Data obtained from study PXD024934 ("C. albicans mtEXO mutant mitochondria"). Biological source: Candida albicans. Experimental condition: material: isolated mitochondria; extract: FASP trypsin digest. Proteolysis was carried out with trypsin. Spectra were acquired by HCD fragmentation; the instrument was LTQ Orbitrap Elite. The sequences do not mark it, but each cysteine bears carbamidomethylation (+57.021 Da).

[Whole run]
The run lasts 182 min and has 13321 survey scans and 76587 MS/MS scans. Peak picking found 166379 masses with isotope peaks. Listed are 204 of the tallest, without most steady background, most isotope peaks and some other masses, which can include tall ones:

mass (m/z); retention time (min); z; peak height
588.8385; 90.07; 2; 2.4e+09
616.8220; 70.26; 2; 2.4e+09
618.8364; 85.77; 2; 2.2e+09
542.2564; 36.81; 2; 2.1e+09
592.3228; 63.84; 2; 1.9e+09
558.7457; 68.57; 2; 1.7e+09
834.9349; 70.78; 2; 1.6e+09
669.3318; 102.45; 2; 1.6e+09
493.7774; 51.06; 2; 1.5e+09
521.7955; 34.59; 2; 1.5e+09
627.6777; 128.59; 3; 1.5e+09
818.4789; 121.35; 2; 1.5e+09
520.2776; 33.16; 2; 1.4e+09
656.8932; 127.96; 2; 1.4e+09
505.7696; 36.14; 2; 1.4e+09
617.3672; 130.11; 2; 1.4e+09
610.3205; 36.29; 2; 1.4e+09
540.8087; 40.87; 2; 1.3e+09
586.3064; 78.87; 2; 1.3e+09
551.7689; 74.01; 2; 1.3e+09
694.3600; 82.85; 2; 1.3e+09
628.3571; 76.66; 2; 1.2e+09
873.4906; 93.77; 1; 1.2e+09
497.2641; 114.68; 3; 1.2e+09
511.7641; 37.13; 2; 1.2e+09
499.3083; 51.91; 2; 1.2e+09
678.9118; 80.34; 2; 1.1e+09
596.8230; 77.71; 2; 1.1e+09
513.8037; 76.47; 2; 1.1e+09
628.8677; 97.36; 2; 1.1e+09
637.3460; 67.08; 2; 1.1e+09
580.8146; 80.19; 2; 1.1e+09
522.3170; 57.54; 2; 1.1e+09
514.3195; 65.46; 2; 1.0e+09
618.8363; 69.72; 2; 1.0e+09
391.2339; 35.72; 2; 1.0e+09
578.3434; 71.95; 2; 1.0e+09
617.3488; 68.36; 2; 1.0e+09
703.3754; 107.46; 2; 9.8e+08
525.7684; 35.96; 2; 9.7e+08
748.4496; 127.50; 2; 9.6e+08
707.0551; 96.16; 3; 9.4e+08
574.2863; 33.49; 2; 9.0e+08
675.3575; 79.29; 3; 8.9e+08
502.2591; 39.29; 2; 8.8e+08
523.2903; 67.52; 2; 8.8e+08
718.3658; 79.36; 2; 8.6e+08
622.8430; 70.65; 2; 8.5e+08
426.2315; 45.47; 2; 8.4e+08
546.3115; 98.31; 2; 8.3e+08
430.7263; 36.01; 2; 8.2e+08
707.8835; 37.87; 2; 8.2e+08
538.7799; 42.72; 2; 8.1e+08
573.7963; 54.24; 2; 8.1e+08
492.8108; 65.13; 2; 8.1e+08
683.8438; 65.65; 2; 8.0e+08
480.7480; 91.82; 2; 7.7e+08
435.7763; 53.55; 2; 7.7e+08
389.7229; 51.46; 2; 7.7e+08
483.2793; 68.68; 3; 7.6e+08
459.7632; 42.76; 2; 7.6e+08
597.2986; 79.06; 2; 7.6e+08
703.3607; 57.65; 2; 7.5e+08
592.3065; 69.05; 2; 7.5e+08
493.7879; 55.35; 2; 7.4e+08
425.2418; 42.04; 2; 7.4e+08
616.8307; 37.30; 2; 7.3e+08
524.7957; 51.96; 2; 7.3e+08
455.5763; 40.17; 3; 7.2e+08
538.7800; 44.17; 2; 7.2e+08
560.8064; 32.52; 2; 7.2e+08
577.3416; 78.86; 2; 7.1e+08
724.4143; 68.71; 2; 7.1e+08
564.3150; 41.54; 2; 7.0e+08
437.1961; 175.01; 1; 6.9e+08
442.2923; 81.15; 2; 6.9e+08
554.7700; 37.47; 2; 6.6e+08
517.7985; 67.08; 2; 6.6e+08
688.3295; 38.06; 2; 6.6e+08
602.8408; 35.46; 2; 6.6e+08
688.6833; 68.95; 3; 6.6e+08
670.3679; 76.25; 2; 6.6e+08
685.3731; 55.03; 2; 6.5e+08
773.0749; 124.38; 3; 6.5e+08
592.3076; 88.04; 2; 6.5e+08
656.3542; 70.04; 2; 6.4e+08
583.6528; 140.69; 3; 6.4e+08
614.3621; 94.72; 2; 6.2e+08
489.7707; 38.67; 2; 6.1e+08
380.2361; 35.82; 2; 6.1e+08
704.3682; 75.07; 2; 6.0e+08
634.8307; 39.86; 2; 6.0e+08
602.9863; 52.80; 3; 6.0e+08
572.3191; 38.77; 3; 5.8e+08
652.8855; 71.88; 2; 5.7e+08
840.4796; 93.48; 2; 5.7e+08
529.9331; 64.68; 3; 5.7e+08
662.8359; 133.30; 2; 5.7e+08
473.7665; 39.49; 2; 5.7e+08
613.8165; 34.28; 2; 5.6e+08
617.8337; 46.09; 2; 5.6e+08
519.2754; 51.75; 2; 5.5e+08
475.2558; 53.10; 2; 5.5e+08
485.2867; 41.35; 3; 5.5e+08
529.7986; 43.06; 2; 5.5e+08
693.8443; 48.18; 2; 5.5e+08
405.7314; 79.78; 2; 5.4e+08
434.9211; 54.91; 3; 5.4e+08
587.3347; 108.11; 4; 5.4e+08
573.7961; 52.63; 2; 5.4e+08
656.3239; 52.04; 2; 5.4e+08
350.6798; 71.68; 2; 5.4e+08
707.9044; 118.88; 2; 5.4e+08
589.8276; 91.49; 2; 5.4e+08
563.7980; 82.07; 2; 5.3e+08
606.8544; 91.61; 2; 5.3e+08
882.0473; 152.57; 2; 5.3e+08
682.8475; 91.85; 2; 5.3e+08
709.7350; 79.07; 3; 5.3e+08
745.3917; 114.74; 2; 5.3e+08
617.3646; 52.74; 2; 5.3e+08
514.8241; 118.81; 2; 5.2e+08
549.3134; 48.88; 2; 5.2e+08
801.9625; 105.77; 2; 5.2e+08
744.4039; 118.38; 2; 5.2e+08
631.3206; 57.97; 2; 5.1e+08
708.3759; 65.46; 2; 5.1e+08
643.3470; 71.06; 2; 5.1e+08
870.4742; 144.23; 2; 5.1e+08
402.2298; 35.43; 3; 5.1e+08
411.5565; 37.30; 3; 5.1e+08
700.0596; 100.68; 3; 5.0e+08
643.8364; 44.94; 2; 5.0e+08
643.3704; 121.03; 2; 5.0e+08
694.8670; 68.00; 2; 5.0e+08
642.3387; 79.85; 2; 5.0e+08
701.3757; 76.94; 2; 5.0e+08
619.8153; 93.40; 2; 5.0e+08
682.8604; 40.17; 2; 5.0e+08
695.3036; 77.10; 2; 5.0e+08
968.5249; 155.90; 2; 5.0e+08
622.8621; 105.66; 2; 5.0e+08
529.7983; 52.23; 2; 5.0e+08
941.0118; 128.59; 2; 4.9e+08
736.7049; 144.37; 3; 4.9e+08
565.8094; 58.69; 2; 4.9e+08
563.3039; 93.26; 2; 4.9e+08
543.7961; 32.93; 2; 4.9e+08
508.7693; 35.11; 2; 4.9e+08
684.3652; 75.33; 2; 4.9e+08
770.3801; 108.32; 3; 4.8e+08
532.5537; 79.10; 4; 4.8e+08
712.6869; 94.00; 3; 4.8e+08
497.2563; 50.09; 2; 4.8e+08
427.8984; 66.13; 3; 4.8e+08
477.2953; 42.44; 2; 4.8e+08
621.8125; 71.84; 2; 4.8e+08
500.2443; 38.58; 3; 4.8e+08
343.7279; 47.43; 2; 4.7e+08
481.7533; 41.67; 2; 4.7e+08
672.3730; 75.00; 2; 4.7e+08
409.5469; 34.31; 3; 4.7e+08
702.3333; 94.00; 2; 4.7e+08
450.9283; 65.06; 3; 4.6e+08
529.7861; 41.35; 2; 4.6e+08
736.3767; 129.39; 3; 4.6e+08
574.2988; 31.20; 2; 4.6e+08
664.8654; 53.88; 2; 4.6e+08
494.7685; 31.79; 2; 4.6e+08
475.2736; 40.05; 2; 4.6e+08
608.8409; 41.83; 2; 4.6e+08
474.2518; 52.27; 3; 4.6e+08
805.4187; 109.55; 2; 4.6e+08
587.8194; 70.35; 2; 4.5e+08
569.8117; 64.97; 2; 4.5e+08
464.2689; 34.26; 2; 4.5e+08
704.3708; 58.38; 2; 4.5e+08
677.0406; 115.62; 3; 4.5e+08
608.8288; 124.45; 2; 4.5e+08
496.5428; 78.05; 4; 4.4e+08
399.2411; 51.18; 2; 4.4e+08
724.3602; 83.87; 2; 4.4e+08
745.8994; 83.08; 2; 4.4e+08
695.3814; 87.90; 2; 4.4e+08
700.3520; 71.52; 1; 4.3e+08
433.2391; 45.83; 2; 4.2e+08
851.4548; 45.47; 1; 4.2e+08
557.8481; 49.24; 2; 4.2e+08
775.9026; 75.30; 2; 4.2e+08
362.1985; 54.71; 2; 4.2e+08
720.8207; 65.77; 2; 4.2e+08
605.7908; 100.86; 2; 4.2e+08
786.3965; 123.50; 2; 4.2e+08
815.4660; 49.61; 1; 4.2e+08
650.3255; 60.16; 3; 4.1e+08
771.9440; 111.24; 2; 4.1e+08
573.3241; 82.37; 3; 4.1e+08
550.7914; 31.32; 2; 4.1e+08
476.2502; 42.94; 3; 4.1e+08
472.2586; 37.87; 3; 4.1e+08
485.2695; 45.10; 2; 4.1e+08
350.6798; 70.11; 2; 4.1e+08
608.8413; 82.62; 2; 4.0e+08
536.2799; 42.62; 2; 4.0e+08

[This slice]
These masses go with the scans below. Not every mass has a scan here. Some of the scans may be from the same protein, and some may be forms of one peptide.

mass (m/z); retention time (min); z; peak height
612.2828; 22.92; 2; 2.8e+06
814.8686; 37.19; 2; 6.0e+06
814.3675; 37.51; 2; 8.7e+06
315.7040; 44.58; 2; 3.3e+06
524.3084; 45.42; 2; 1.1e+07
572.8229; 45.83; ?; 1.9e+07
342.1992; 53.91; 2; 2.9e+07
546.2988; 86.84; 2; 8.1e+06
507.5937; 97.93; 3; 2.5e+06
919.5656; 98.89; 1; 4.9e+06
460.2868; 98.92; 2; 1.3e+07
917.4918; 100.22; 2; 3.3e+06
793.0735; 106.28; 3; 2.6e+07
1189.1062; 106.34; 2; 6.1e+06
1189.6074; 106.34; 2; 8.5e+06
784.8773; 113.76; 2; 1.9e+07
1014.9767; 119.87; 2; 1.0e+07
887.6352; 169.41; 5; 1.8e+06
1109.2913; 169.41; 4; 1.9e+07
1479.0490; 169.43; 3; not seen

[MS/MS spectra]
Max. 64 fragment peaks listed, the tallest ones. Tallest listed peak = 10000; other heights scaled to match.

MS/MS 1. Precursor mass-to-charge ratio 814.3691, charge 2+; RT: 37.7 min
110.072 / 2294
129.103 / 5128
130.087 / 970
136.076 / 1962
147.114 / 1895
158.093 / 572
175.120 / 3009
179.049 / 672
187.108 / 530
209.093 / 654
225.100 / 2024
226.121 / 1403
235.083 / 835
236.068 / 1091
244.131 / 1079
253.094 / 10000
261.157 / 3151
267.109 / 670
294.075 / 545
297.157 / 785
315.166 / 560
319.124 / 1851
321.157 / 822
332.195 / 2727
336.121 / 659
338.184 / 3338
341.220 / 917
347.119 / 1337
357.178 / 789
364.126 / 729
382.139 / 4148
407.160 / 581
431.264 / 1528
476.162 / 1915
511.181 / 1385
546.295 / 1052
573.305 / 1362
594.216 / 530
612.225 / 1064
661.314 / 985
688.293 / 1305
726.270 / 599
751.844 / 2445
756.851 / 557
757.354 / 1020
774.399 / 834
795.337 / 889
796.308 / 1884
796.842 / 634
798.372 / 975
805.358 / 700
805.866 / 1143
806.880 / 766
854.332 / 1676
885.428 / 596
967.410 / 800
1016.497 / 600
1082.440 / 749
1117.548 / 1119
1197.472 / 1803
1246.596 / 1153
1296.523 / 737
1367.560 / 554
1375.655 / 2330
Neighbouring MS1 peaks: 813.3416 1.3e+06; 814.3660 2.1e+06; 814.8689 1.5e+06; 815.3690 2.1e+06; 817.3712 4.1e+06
Candidates:
- DHEETNQLDDVANK - 0.99
From: Protein phosphatase (PTC7, A0A1D8PL06)
Fragment assignments:
110.072: immonium H
129.103: y1-H2O
130.087: y1-NH3
147.114: y1
225.100: a2
235.083: b2-H2O
244.131: y2-NH3
253.094: b2
261.157: y2
267.109: internal HE
315.166: y3-NH3
332.195: y3
357.178: internal QLD
364.126: b3-H2O
382.139: b3
431.264: y4
511.181: b4
546.295: y5
594.216: b5-H2O
612.225: b5
661.314: y6
726.270: b6
756.851: y13++
757.354: y13++ isotope
774.399: y7
805.358: p-H2O++
805.866: p-NH3++
854.332: b7
885.428: y8-NH3
967.410: b8
1016.497: y9
1082.440: b9
1117.548: y10
1197.472: b10
1246.596: y11
1296.523: b11
1367.560: b12
1375.655: y12

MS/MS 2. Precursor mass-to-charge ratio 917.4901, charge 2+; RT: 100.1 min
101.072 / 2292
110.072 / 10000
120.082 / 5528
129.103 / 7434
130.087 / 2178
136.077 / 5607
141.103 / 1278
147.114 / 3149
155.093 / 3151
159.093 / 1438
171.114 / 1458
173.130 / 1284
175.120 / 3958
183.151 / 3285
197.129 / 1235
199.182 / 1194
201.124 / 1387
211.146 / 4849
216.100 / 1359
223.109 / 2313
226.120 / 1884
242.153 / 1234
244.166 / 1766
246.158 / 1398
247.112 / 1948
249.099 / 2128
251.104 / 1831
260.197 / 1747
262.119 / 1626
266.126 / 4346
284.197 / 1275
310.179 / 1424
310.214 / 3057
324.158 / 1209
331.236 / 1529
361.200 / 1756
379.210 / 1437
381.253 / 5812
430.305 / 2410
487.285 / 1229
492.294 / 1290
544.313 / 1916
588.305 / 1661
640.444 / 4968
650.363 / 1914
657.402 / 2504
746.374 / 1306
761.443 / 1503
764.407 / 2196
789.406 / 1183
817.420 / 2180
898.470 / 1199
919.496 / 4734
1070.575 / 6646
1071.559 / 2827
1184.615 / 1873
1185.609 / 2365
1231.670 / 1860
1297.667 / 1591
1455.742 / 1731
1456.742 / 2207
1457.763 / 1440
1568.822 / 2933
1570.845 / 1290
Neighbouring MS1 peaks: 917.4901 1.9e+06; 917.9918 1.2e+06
Candidates:
- HQISALNPPDLLCVTR - 0.90
From: N(6)-L-threonylcarbamoyladenine synthase (QRI7, A0A1D8PL67)
Fragment assignments:
101.072: immonium Q
110.072: immonium H
175.120: y1
249.099: b2-NH3
266.126: b2
361.200: b3-H2O
379.210: b3
650.363: b6
761.443: y6
764.407: b7
1070.575: y9
1184.615: y10
1185.609: y10 isotope

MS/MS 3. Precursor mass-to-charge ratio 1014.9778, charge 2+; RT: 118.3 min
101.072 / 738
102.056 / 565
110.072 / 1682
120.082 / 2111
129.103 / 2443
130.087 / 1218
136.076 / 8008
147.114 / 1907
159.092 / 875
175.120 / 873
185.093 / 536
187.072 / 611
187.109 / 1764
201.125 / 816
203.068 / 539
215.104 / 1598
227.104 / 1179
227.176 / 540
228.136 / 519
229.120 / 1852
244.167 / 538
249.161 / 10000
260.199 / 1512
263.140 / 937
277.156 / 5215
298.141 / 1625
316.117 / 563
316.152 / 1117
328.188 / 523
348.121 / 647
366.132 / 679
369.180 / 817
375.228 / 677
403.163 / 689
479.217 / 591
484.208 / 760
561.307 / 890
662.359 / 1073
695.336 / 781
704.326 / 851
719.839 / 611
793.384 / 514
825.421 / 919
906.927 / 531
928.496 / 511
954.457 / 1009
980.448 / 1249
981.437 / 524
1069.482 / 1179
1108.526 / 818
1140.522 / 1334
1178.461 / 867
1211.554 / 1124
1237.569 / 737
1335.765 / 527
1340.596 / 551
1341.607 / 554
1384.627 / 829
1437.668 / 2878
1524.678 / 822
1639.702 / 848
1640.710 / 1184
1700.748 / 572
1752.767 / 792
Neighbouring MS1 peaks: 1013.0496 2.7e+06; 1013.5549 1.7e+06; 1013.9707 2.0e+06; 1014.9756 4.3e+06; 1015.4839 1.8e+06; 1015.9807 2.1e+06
Candidates:
- YIIDSPEAADEYTWDLK - 0.99
From: Protein phosphatase (PTC7, A0A1D8PL06)
Fragment assignments:
102.056: immonium E
129.103: y1-H2O
130.087: y1-NH3
136.076: immonium Y
147.114: y1
159.092: immonium W
185.093: internal SP
187.072: internal AD
201.125: internal ID-CO
203.068: internal DS
227.104: internal PE
227.176: internal II
229.120: internal ID
249.161: a2
260.199: y2
277.156: b2
298.141: internal PEA
316.117: internal ADE
316.152: internal IDS
369.180: internal PEAA
375.228: y3
403.163: internal TWD
484.208: internal PEAAD
561.307: y4
662.359: y5
825.421: y6
954.457: y7
1069.482: y8
1140.522: y9
1211.554: y10
1340.596: y11
1341.607: y11 isotope
1437.668: y12
1524.678: y13
1639.702: y14
1640.710: y14 isotope
1752.767: y15

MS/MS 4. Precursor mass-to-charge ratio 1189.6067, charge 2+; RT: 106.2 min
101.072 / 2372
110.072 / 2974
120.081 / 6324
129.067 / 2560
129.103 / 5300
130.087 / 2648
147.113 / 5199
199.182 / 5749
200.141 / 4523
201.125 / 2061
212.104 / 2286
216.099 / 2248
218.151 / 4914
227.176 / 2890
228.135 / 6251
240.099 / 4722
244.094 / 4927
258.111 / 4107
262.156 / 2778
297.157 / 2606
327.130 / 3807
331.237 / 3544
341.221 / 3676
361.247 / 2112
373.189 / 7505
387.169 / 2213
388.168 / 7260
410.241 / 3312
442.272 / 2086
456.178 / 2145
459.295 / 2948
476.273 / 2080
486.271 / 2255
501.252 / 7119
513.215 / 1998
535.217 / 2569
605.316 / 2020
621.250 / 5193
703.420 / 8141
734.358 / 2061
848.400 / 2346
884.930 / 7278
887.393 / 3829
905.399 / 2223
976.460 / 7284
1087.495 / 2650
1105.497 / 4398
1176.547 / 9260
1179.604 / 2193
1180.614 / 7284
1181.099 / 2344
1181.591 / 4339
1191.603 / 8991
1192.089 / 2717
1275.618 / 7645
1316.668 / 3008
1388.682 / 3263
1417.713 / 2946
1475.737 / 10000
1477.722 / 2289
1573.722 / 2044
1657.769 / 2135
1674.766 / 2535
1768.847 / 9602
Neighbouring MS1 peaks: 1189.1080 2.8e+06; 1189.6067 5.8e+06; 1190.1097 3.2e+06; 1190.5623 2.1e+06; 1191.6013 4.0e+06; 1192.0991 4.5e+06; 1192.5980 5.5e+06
Candidates:
- LINETNFQTHNFNTPFQLAK picked at isotope +1 - 0.98
From: Protein phosphatase (PTC7, A0A1D8PL06)
Fragment assignments:
101.072: immonium Q
110.072: immonium H
120.081: immonium F
129.103: y1-H2O
130.087: y1-NH3
147.113: y1
199.182: a2
200.141: y2-H2O
201.125: y2-NH3
218.151: y2
227.176: b2
331.237: y3
341.221: b3
373.189: internal PFQ
442.272: y4-NH3
459.295: y4
486.271: internal PFQL
703.420: y6
1179.604: y10
1180.614: y10 isotope
1316.668: y11
1417.713: y12
1573.722: b13
1657.769: b14-NH3
1674.766: b14

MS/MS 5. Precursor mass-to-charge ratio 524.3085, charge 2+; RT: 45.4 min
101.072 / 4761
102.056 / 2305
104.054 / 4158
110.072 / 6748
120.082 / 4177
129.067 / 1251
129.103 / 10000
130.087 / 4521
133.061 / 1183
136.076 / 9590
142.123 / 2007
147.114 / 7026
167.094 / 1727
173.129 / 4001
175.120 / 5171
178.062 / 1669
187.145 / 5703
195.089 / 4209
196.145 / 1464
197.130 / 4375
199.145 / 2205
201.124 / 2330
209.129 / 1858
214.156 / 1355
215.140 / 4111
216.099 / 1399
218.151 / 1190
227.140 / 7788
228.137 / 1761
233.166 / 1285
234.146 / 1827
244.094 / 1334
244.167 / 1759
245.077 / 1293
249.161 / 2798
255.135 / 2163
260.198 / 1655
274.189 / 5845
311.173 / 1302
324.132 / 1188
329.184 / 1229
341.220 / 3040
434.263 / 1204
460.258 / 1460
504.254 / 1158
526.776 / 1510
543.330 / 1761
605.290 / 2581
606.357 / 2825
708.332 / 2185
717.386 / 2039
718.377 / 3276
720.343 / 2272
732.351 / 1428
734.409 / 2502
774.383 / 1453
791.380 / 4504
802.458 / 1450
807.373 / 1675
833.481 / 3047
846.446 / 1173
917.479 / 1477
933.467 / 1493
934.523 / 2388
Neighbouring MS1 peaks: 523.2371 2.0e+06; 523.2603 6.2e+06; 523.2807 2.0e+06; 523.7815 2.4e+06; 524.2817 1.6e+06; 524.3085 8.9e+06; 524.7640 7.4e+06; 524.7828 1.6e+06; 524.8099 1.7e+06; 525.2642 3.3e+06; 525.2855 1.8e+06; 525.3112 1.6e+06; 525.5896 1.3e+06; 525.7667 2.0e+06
Candidates:
- ITVQTASLSK - 0.99
From: Mitochondrial thiamine pyrophosphate carrier 1 (CAALFM_C204180CA, A0A1D8PH37)
Fragment assignments:
101.072: immonium Q
129.103: y1-H2O
130.087: y1-NH3
147.114: y1
187.145: a2
197.130: b2-H2O
215.140: b2
234.146: y2
434.263: y4
717.386: y7-NH3
734.409: y7
833.481: y8
934.523: y9
Further peaks fit a co-eluting peptide: LSQLTDDVR, 2+, precursor 523.78. Ions: y1 175.120, b2 201.124, y2 274.189, b3 329.184, y5 605.290, y6 718.377, y8 933.467

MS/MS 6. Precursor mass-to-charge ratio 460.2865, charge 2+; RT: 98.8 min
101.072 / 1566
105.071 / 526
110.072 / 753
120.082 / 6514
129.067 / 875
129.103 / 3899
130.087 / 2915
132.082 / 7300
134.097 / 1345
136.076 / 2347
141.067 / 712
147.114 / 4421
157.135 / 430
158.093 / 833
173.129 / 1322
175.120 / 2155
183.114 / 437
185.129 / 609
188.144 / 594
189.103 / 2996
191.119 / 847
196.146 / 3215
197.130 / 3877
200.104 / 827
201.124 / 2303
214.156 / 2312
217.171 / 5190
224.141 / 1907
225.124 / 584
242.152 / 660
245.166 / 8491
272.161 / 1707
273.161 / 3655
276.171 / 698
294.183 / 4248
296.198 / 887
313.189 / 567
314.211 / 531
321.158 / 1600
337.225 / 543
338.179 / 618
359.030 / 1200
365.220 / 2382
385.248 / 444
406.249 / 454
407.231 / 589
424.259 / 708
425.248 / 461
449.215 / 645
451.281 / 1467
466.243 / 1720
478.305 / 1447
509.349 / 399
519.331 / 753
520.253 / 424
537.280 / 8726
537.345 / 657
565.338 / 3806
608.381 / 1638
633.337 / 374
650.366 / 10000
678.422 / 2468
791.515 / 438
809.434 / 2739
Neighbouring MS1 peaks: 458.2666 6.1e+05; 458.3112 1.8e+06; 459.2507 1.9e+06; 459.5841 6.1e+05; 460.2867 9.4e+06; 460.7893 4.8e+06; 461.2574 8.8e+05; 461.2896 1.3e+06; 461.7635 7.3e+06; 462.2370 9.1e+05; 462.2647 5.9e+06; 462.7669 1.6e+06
Candidates:
- QLLSLAFK - 0.99
From: Protein phosphatase (PTC7, A0A1D8PL06)
Fragment assignments:
101.072: a1
120.082: immonium F
129.103: y1-H2O
130.087: y1-NH3
147.114: y1
214.156: a2
224.141: b2-H2O
225.124: b2-NH3
242.152: b2
272.161: internal SLA
276.171: y2-H2O
294.183: y2
296.198: internal LLS-H2O
314.211: internal LLS
337.225: b3-H2O
365.220: y3
385.248: internal LSLA
424.259: b4-H2O
451.281: p-H2O++
478.305: y4
537.345: b5-H2O
565.338: y5
608.381: b6-H2O
678.422: y6

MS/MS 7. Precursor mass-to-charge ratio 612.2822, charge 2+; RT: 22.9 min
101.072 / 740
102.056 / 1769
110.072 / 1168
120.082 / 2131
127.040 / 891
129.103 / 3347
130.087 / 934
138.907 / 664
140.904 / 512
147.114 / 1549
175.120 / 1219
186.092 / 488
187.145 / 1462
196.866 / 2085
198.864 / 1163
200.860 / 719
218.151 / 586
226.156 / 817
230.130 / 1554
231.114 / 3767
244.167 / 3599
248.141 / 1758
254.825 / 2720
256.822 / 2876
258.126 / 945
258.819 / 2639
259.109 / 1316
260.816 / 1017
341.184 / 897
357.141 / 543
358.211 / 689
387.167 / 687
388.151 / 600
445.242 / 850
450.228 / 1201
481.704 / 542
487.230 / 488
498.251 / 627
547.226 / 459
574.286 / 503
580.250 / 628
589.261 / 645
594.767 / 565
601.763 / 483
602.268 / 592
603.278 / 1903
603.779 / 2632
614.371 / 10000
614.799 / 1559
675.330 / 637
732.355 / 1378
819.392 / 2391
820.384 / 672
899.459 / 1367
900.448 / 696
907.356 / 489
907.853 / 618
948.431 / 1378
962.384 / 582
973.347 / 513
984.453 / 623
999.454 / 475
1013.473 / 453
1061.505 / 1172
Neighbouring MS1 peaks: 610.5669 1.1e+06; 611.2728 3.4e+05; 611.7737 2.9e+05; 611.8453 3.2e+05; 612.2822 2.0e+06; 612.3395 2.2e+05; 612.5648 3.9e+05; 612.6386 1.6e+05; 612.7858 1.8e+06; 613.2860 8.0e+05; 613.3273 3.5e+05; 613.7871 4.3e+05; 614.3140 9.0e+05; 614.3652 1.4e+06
Candidates:
- QFESGTESNPK - 0.99
From: Protein phosphatase (PTC7, A0A1D8PL06)
Fragment assignments:
101.072: a1
102.056: immonium E
120.082: immonium F
129.103: y1-H2O
130.087: y1-NH3
147.114: y1
226.156: y2-H2O
244.167: y2
248.141: a2
258.126: b2-H2O
259.109: b2-NH3
341.184: y3-NH3
358.211: y3
387.167: b3-H2O
388.151: b3-NH3
445.242: y4
574.286: y5
603.278: p-H2O++
603.779: p-H2O++ isotope
675.330: y6
732.355: y7
819.392: y8
948.431: y9
962.384: b9-H2O

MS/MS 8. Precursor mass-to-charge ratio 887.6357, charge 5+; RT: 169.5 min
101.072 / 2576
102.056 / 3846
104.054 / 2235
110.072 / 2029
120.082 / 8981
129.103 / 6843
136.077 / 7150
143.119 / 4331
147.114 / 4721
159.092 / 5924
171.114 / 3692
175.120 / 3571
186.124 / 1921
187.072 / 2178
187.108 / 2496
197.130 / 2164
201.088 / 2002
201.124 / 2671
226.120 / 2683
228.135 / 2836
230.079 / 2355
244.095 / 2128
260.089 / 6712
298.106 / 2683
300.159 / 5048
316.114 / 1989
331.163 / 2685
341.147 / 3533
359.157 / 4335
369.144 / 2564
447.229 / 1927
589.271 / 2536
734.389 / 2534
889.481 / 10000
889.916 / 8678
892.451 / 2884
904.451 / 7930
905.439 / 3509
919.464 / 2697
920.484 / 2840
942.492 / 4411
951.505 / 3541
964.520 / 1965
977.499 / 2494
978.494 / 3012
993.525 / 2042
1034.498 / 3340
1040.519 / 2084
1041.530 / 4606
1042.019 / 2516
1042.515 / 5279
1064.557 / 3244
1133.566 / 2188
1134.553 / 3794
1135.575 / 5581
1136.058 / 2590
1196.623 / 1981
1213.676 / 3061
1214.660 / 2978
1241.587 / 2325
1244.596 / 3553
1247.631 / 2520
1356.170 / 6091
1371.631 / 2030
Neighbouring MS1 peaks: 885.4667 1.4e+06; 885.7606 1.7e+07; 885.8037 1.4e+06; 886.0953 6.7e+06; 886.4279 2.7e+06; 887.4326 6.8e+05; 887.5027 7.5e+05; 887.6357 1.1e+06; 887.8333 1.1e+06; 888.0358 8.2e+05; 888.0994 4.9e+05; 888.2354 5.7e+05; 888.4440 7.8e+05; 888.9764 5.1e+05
Candidates:
- SGDVVMFATDGVTDNVIPQDIELFLKDHEETNQLDDVANK picked at isotope +2 - 0.55
- none of these - 0.45
From: Protein phosphatase (PTC7, A0A1D8PL06), if the peptide is right
Fragment assignments:
101.072: immonium Q
102.056: immonium E
104.054: immonium M
110.072: immonium H
120.082: immonium F
129.103: y1-H2O
147.114: y1
260.089: b3
331.163: y6++
341.147: b4-H2O
359.157: b4
589.271: b6
904.451: y23+++
1356.170: y23++

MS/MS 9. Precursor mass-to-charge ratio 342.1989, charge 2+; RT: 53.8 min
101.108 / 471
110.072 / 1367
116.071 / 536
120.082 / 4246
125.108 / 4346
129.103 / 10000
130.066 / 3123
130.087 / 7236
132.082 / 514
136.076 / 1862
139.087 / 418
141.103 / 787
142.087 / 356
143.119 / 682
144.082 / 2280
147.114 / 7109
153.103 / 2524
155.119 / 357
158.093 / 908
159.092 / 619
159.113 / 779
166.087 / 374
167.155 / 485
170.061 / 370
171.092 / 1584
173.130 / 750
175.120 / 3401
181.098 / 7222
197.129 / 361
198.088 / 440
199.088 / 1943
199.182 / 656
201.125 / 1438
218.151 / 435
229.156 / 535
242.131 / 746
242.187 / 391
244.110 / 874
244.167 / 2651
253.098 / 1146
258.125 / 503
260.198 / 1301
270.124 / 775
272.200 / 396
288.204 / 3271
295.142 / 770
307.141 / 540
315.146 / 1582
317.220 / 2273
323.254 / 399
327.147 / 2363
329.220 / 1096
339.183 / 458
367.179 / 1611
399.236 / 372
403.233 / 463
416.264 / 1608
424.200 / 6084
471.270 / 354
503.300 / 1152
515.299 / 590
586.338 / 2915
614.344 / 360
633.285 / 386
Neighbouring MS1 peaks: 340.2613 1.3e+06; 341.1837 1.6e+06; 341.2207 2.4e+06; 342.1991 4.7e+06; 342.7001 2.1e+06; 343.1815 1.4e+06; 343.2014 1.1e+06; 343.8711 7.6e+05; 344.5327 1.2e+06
Candidates: unknown

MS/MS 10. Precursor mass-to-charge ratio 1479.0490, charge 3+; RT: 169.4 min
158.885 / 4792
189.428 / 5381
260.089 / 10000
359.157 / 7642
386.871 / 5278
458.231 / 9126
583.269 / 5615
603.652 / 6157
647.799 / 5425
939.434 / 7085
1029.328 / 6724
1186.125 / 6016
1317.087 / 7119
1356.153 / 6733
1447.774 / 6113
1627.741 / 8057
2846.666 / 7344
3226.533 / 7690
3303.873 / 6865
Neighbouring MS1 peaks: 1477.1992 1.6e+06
Candidates:
- SGDVVMFATDGVTDNVIPQDIELFLKDHEETNQLDDVANK picked at isotope +3 - 0.30
- SGDVVMFATDGVTDN(deam)VIPQDIELFLKDHEETNQLDDVANK picked at isotope +2 - 0.30
- none of these - 0.40
From: Protein phosphatase (PTC7, A0A1D8PL06), if the peptide is right
Fragment assignments (first sequence):
260.089: b3
359.157: b4
458.231: b5
1356.153: y23++
1627.741: y14

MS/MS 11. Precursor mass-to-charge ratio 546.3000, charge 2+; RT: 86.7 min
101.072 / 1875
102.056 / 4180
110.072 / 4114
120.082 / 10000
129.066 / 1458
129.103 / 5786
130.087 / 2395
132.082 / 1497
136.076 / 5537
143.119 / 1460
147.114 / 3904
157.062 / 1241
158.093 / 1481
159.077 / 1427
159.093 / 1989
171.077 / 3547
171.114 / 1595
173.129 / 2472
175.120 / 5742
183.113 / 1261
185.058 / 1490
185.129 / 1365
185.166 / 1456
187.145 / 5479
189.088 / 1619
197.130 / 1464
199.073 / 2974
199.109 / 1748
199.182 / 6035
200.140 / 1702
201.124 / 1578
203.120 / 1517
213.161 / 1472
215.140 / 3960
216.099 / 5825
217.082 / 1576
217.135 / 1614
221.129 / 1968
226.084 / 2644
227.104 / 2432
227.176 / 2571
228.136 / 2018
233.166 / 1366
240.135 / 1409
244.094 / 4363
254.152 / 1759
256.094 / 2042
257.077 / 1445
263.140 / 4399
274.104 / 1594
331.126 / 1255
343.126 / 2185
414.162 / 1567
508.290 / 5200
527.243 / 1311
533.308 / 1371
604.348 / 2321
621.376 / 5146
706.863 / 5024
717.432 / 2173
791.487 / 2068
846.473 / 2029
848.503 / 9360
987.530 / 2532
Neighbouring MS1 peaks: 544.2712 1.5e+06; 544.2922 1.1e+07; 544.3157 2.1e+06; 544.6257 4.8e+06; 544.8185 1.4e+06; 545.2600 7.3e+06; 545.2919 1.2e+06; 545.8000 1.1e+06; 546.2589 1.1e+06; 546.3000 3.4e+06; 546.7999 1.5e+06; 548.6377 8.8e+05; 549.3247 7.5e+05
Candidates:
- NEGGILGLYR - 0.99
From: Mitochondrial thiamine pyrophosphate carrier 1 (CAALFM_C204180CA, A0A1D8PH37)
Fragment assignments:
102.056: immonium E
136.076: immonium Y
158.093: y1-NH3
175.120: y1
216.099: a2
226.084: b2-H2O
228.136: internal GGI
244.094: b2
508.290: y4
604.348: y5-NH3
621.376: y5
717.432: y6-NH3
791.487: y7
848.503: y8

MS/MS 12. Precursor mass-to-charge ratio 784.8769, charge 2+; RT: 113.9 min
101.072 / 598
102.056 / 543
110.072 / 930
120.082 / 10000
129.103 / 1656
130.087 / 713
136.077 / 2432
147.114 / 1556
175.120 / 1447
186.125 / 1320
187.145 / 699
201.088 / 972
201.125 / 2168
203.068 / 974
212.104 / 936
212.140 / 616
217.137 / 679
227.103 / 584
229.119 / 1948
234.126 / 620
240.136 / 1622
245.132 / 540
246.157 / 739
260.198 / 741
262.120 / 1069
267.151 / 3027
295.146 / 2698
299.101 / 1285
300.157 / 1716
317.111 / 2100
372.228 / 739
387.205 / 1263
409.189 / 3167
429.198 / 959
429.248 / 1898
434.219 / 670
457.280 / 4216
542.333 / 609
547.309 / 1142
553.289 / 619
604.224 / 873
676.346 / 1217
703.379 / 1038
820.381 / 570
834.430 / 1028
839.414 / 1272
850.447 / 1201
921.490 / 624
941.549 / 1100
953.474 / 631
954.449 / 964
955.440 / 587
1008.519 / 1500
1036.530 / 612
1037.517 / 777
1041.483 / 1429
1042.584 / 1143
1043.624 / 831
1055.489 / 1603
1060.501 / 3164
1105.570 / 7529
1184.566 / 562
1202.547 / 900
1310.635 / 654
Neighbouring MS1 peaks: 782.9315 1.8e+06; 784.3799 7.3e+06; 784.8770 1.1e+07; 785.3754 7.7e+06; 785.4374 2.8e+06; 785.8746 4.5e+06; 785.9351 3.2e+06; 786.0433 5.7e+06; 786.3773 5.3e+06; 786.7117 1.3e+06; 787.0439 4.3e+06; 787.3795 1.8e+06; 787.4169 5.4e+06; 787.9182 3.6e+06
Candidates:
- DSNFPSAFAQELSR - 0.99
From: Protein phosphatase (PTC7, A0A1D8PL06)
Fragment assignments:
101.072: immonium Q
102.056: immonium E
120.082: immonium F
175.120: y1
203.068: b2
299.101: b3-H2O
317.111: b3
553.289: y10++
703.379: y6
850.447: y7
921.490: y8
1008.519: y9
1105.570: y10

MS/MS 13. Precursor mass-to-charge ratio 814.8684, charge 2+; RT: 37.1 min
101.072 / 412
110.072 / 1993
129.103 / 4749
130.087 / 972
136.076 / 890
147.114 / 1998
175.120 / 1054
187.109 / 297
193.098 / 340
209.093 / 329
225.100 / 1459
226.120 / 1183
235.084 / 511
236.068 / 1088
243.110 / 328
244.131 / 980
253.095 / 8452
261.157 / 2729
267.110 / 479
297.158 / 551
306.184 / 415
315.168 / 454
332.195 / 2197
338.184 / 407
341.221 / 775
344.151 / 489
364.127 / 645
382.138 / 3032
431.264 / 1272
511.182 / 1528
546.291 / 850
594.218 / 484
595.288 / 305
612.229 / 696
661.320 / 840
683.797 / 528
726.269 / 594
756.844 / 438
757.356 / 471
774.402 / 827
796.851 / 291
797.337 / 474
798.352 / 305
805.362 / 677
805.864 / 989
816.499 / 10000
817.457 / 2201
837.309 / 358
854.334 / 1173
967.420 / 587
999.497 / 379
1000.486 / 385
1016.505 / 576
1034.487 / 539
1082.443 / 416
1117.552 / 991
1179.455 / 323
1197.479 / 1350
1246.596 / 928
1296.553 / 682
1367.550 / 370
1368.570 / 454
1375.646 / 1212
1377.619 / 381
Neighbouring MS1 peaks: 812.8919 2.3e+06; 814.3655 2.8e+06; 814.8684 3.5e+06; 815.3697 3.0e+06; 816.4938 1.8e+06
Candidates:
- DHEETNQLDDVANK picked at isotope +1 - 0.99
From: Protein phosphatase (PTC7, A0A1D8PL06)
Fragment assignments:
101.072: immonium Q
110.072: immonium H
129.103: y1-H2O
130.087: y1-NH3
147.114: y1
225.100: a2
235.084: b2-H2O
243.110: internal NQ
244.131: y2-NH3
253.095: b2
261.157: y2
267.110: internal HE
315.168: y3-NH3
332.195: y3
364.127: b3-H2O
382.138: b3
431.264: y4
511.182: b4
546.291: y5
594.218: b5-H2O
612.229: b5
661.320: y6
726.269: b6
774.402: y7
805.362: p-H2O++
805.864: p-H2O++ isotope
837.309: b7-NH3
854.334: b7
967.420: b8
1016.505: y9
1082.443: b9
1117.552: y10
1179.455: b10-H2O
1197.479: b10
1246.596: y11
1296.553: b11
1375.646: y12

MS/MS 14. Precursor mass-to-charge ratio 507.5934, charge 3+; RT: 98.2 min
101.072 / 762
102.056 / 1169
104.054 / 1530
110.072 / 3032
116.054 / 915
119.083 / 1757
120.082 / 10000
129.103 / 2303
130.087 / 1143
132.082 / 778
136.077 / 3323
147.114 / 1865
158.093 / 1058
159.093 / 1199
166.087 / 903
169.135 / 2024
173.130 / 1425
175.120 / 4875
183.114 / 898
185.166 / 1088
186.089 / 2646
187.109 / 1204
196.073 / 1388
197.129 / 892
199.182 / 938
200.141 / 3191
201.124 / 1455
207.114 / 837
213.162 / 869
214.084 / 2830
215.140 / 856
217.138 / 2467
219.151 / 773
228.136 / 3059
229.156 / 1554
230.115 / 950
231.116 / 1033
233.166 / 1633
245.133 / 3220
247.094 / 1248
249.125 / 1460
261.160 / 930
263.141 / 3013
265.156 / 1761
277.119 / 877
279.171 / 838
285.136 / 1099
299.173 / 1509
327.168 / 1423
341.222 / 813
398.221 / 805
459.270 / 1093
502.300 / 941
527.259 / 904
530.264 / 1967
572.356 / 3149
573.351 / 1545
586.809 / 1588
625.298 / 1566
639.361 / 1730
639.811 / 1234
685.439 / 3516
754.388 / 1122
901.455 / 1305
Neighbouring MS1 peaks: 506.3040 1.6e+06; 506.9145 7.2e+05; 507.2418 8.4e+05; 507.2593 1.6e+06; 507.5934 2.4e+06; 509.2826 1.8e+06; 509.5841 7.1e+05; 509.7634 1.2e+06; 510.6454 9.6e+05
Candidates:
- TQEFIFDHIVDR picked at isotope +1 - 0.95
From: N(6)-L-threonylcarbamoyladenine synthase (QRI7, A0A1D8PL67)
Fragment assignments:
101.072: immonium Q
102.056: immonium E
110.072: immonium H
120.082: immonium F
158.093: y1-NH3
175.120: y1
230.115: b2
502.300: y4
639.361: y5
754.388: y6
901.455: y7

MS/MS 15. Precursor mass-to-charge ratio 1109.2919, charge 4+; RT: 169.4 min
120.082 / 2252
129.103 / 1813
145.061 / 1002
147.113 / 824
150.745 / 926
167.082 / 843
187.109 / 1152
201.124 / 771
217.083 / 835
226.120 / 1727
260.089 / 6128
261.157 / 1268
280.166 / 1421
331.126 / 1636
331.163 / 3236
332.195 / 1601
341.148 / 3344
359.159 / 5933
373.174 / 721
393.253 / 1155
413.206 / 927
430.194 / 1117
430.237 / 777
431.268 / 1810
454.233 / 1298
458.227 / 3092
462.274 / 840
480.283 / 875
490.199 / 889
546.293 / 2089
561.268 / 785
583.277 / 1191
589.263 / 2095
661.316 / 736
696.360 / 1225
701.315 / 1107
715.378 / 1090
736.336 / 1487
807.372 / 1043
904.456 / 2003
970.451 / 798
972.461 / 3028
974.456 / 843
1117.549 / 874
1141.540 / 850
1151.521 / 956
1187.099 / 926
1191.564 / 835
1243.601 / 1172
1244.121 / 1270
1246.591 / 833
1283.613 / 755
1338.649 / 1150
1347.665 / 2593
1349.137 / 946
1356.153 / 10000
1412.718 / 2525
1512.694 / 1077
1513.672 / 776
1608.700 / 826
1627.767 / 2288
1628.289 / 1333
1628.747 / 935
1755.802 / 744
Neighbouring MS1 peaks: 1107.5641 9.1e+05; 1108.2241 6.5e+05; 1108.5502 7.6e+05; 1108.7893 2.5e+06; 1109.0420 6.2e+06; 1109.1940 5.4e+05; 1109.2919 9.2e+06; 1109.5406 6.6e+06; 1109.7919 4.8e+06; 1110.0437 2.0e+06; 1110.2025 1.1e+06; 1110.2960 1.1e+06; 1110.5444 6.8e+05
Candidates:
- SGDVVMFATDGVTDNVIPQDIELFLKDHEETNQLDDVANK picked at isotope +2 - 0.95
From: Protein phosphatase (PTC7, A0A1D8PL06)
Fragment assignments:
120.082: immonium F
129.103: y1-H2O
145.061: b2
147.113: y1
201.124: internal VT
217.083: internal TD
226.120: internal PQ
260.089: b3
261.157: y2
331.126: internal TDN
331.163: y6++
332.195: y3
341.148: b4-H2O
359.159: b4
373.174: internal TDGV
430.194: internal VTDN
431.268: y4
454.233: internal IPQD
458.227: b5
546.293: y5
561.268: a6
583.277: internal PQDIE
589.263: b6
661.316: y6
696.360: internal PQDIEL
736.336: b7
807.372: b8
904.456: y23+++
1117.549: y10
1243.601: y21++
1246.591: y11
1347.665: y23-NH3++
1356.153: y23++
1412.718: y24++
1512.694: y13
1608.700: b16
1755.802: y15

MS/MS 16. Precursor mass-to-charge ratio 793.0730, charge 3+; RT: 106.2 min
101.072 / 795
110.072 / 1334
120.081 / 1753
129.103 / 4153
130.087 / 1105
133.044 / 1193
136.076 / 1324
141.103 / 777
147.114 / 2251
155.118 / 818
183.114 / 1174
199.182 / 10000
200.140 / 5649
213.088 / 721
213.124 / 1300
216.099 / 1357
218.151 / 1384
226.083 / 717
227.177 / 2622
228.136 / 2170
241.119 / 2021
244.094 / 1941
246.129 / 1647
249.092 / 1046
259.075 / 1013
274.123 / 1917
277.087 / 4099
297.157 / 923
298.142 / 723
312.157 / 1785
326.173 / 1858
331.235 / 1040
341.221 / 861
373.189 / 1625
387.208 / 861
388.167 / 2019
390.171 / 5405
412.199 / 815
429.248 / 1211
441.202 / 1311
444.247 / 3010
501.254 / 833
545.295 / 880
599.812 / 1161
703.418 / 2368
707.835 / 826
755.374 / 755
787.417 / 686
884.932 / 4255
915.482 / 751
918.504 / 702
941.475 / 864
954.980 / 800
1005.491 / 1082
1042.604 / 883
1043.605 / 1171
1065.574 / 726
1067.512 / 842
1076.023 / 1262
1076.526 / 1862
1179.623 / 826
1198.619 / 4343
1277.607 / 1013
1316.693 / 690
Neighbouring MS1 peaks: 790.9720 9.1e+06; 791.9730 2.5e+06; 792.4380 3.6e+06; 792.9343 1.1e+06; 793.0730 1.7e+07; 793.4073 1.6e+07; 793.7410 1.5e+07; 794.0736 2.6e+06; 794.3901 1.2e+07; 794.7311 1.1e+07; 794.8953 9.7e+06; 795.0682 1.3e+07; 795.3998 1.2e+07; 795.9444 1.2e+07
Candidates:
- LINETNFQTHNFNTPFQLAK - 0.99
From: Protein phosphatase (PTC7, A0A1D8PL06)
Fragment assignments:
101.072: immonium Q
110.072: immonium H
120.081: immonium F
129.103: y1-H2O
130.087: y1-NH3
147.114: y1
199.182: a2
200.140: y2-H2O
218.151: y2
227.177: b2
331.235: y3
341.221: b3
373.189: internal PFQ
703.418: y6
755.374: y19+++
918.504: y8
1065.574: y9
1067.512: y18-NH3++
1076.023: y18++
1076.526: y18++ isotope
1179.623: y10
1316.693: y11

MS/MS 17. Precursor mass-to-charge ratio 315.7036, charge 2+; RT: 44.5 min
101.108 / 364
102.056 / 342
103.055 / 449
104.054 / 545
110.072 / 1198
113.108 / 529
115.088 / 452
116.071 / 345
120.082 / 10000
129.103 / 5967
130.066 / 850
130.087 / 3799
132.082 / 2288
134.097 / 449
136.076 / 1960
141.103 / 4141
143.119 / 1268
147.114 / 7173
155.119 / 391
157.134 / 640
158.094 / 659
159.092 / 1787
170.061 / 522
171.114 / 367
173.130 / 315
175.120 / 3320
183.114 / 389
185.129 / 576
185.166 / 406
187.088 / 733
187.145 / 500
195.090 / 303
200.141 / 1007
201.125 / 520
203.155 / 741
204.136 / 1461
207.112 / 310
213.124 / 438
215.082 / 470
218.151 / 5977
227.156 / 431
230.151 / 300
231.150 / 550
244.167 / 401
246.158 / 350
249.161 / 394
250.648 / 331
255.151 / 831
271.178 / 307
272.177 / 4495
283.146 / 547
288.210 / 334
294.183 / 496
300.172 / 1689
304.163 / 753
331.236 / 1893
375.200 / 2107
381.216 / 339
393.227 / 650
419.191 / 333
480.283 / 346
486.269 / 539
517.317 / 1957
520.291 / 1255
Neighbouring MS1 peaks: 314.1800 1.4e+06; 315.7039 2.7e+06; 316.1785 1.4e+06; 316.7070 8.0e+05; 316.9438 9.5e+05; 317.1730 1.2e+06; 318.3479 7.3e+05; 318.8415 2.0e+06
Candidates: none found

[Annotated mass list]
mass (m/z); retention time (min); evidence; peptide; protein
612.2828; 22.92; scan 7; QFESGTESNPK; PTC7
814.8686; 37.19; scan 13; DHEETNQLDDVANK picked at isotope +1; PTC7
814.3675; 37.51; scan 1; DHEETNQLDDVANK; PTC7
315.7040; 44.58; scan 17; no label; -
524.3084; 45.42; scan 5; ITVQTASLSK; Mitochondrial thiamine pyrophosphate carrier 1 (A0A1D8PH37)
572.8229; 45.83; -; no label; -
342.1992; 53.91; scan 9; no label; -
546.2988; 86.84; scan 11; NEGGILGLYR; Mitochondrial thiamine pyrophosphate carrier 1 (A0A1D8PH37)
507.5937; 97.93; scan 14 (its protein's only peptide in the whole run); TQEFIFDHIVDR picked at isotope +1; QRI7 (rests on one peptide)
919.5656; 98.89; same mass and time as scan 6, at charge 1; QLLSLAFK; PTC7
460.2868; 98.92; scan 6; QLLSLAFK; PTC7
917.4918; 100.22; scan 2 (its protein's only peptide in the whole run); HQISALNPPDLLCVTR; QRI7 (rests on one peptide)
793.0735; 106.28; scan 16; LINETNFQTHNFNTPFQLAK; PTC7
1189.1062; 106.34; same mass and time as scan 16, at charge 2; LINETNFQTHNFNTPFQLAK; PTC7
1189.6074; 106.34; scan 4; LINETNFQTHNFNTPFQLAK picked at isotope +1; PTC7
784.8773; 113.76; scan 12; DSNFPSAFAQELSR; PTC7
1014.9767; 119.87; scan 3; YIIDSPEAADEYTWDLK; PTC7
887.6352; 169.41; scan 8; SGDVVMFATDGVTDNVIPQDIELFLKDHEETNQLDDVANK picked at isotope +2 (uncertain); PTC7, if the peptide is right
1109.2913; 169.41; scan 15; SGDVVMFATDGVTDNVIPQDIELFLKDHEETNQLDDVANK picked at isotope +2; PTC7
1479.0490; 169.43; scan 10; SGDVVMFATDGVTDNVIPQDIELFLKDHEETNQLDDVANK picked at isotope +3 (only a guess); PTC7, if the peptide is right

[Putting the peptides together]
- Scans 1, 3, 4, 6, 7, 12, 13, 15 and 16: 7 peptides of Protein phosphatase (PTC7, A0A1D8PL06). These scans cover residues 151-169, 213-232, 248-304 and 315-328 of its 350 residues. Scans 8 and 10 may belong here too.
- Scans 2 and 14: 2 peptides of N(6)-L-threonylcarbamoyladenine synthase (QRI7, A0A1D8PL67). These scans cover residues 93-108 and 315-326 of its 450 residues.
- Scans 5 and 11: 2 peptides of Mitochondrial thiamine pyrophosphate carrier 1 (CAALFM_C204180CA, A0A1D8PH37). These scans cover residues 156-165 and 187-196 of its 326 residues.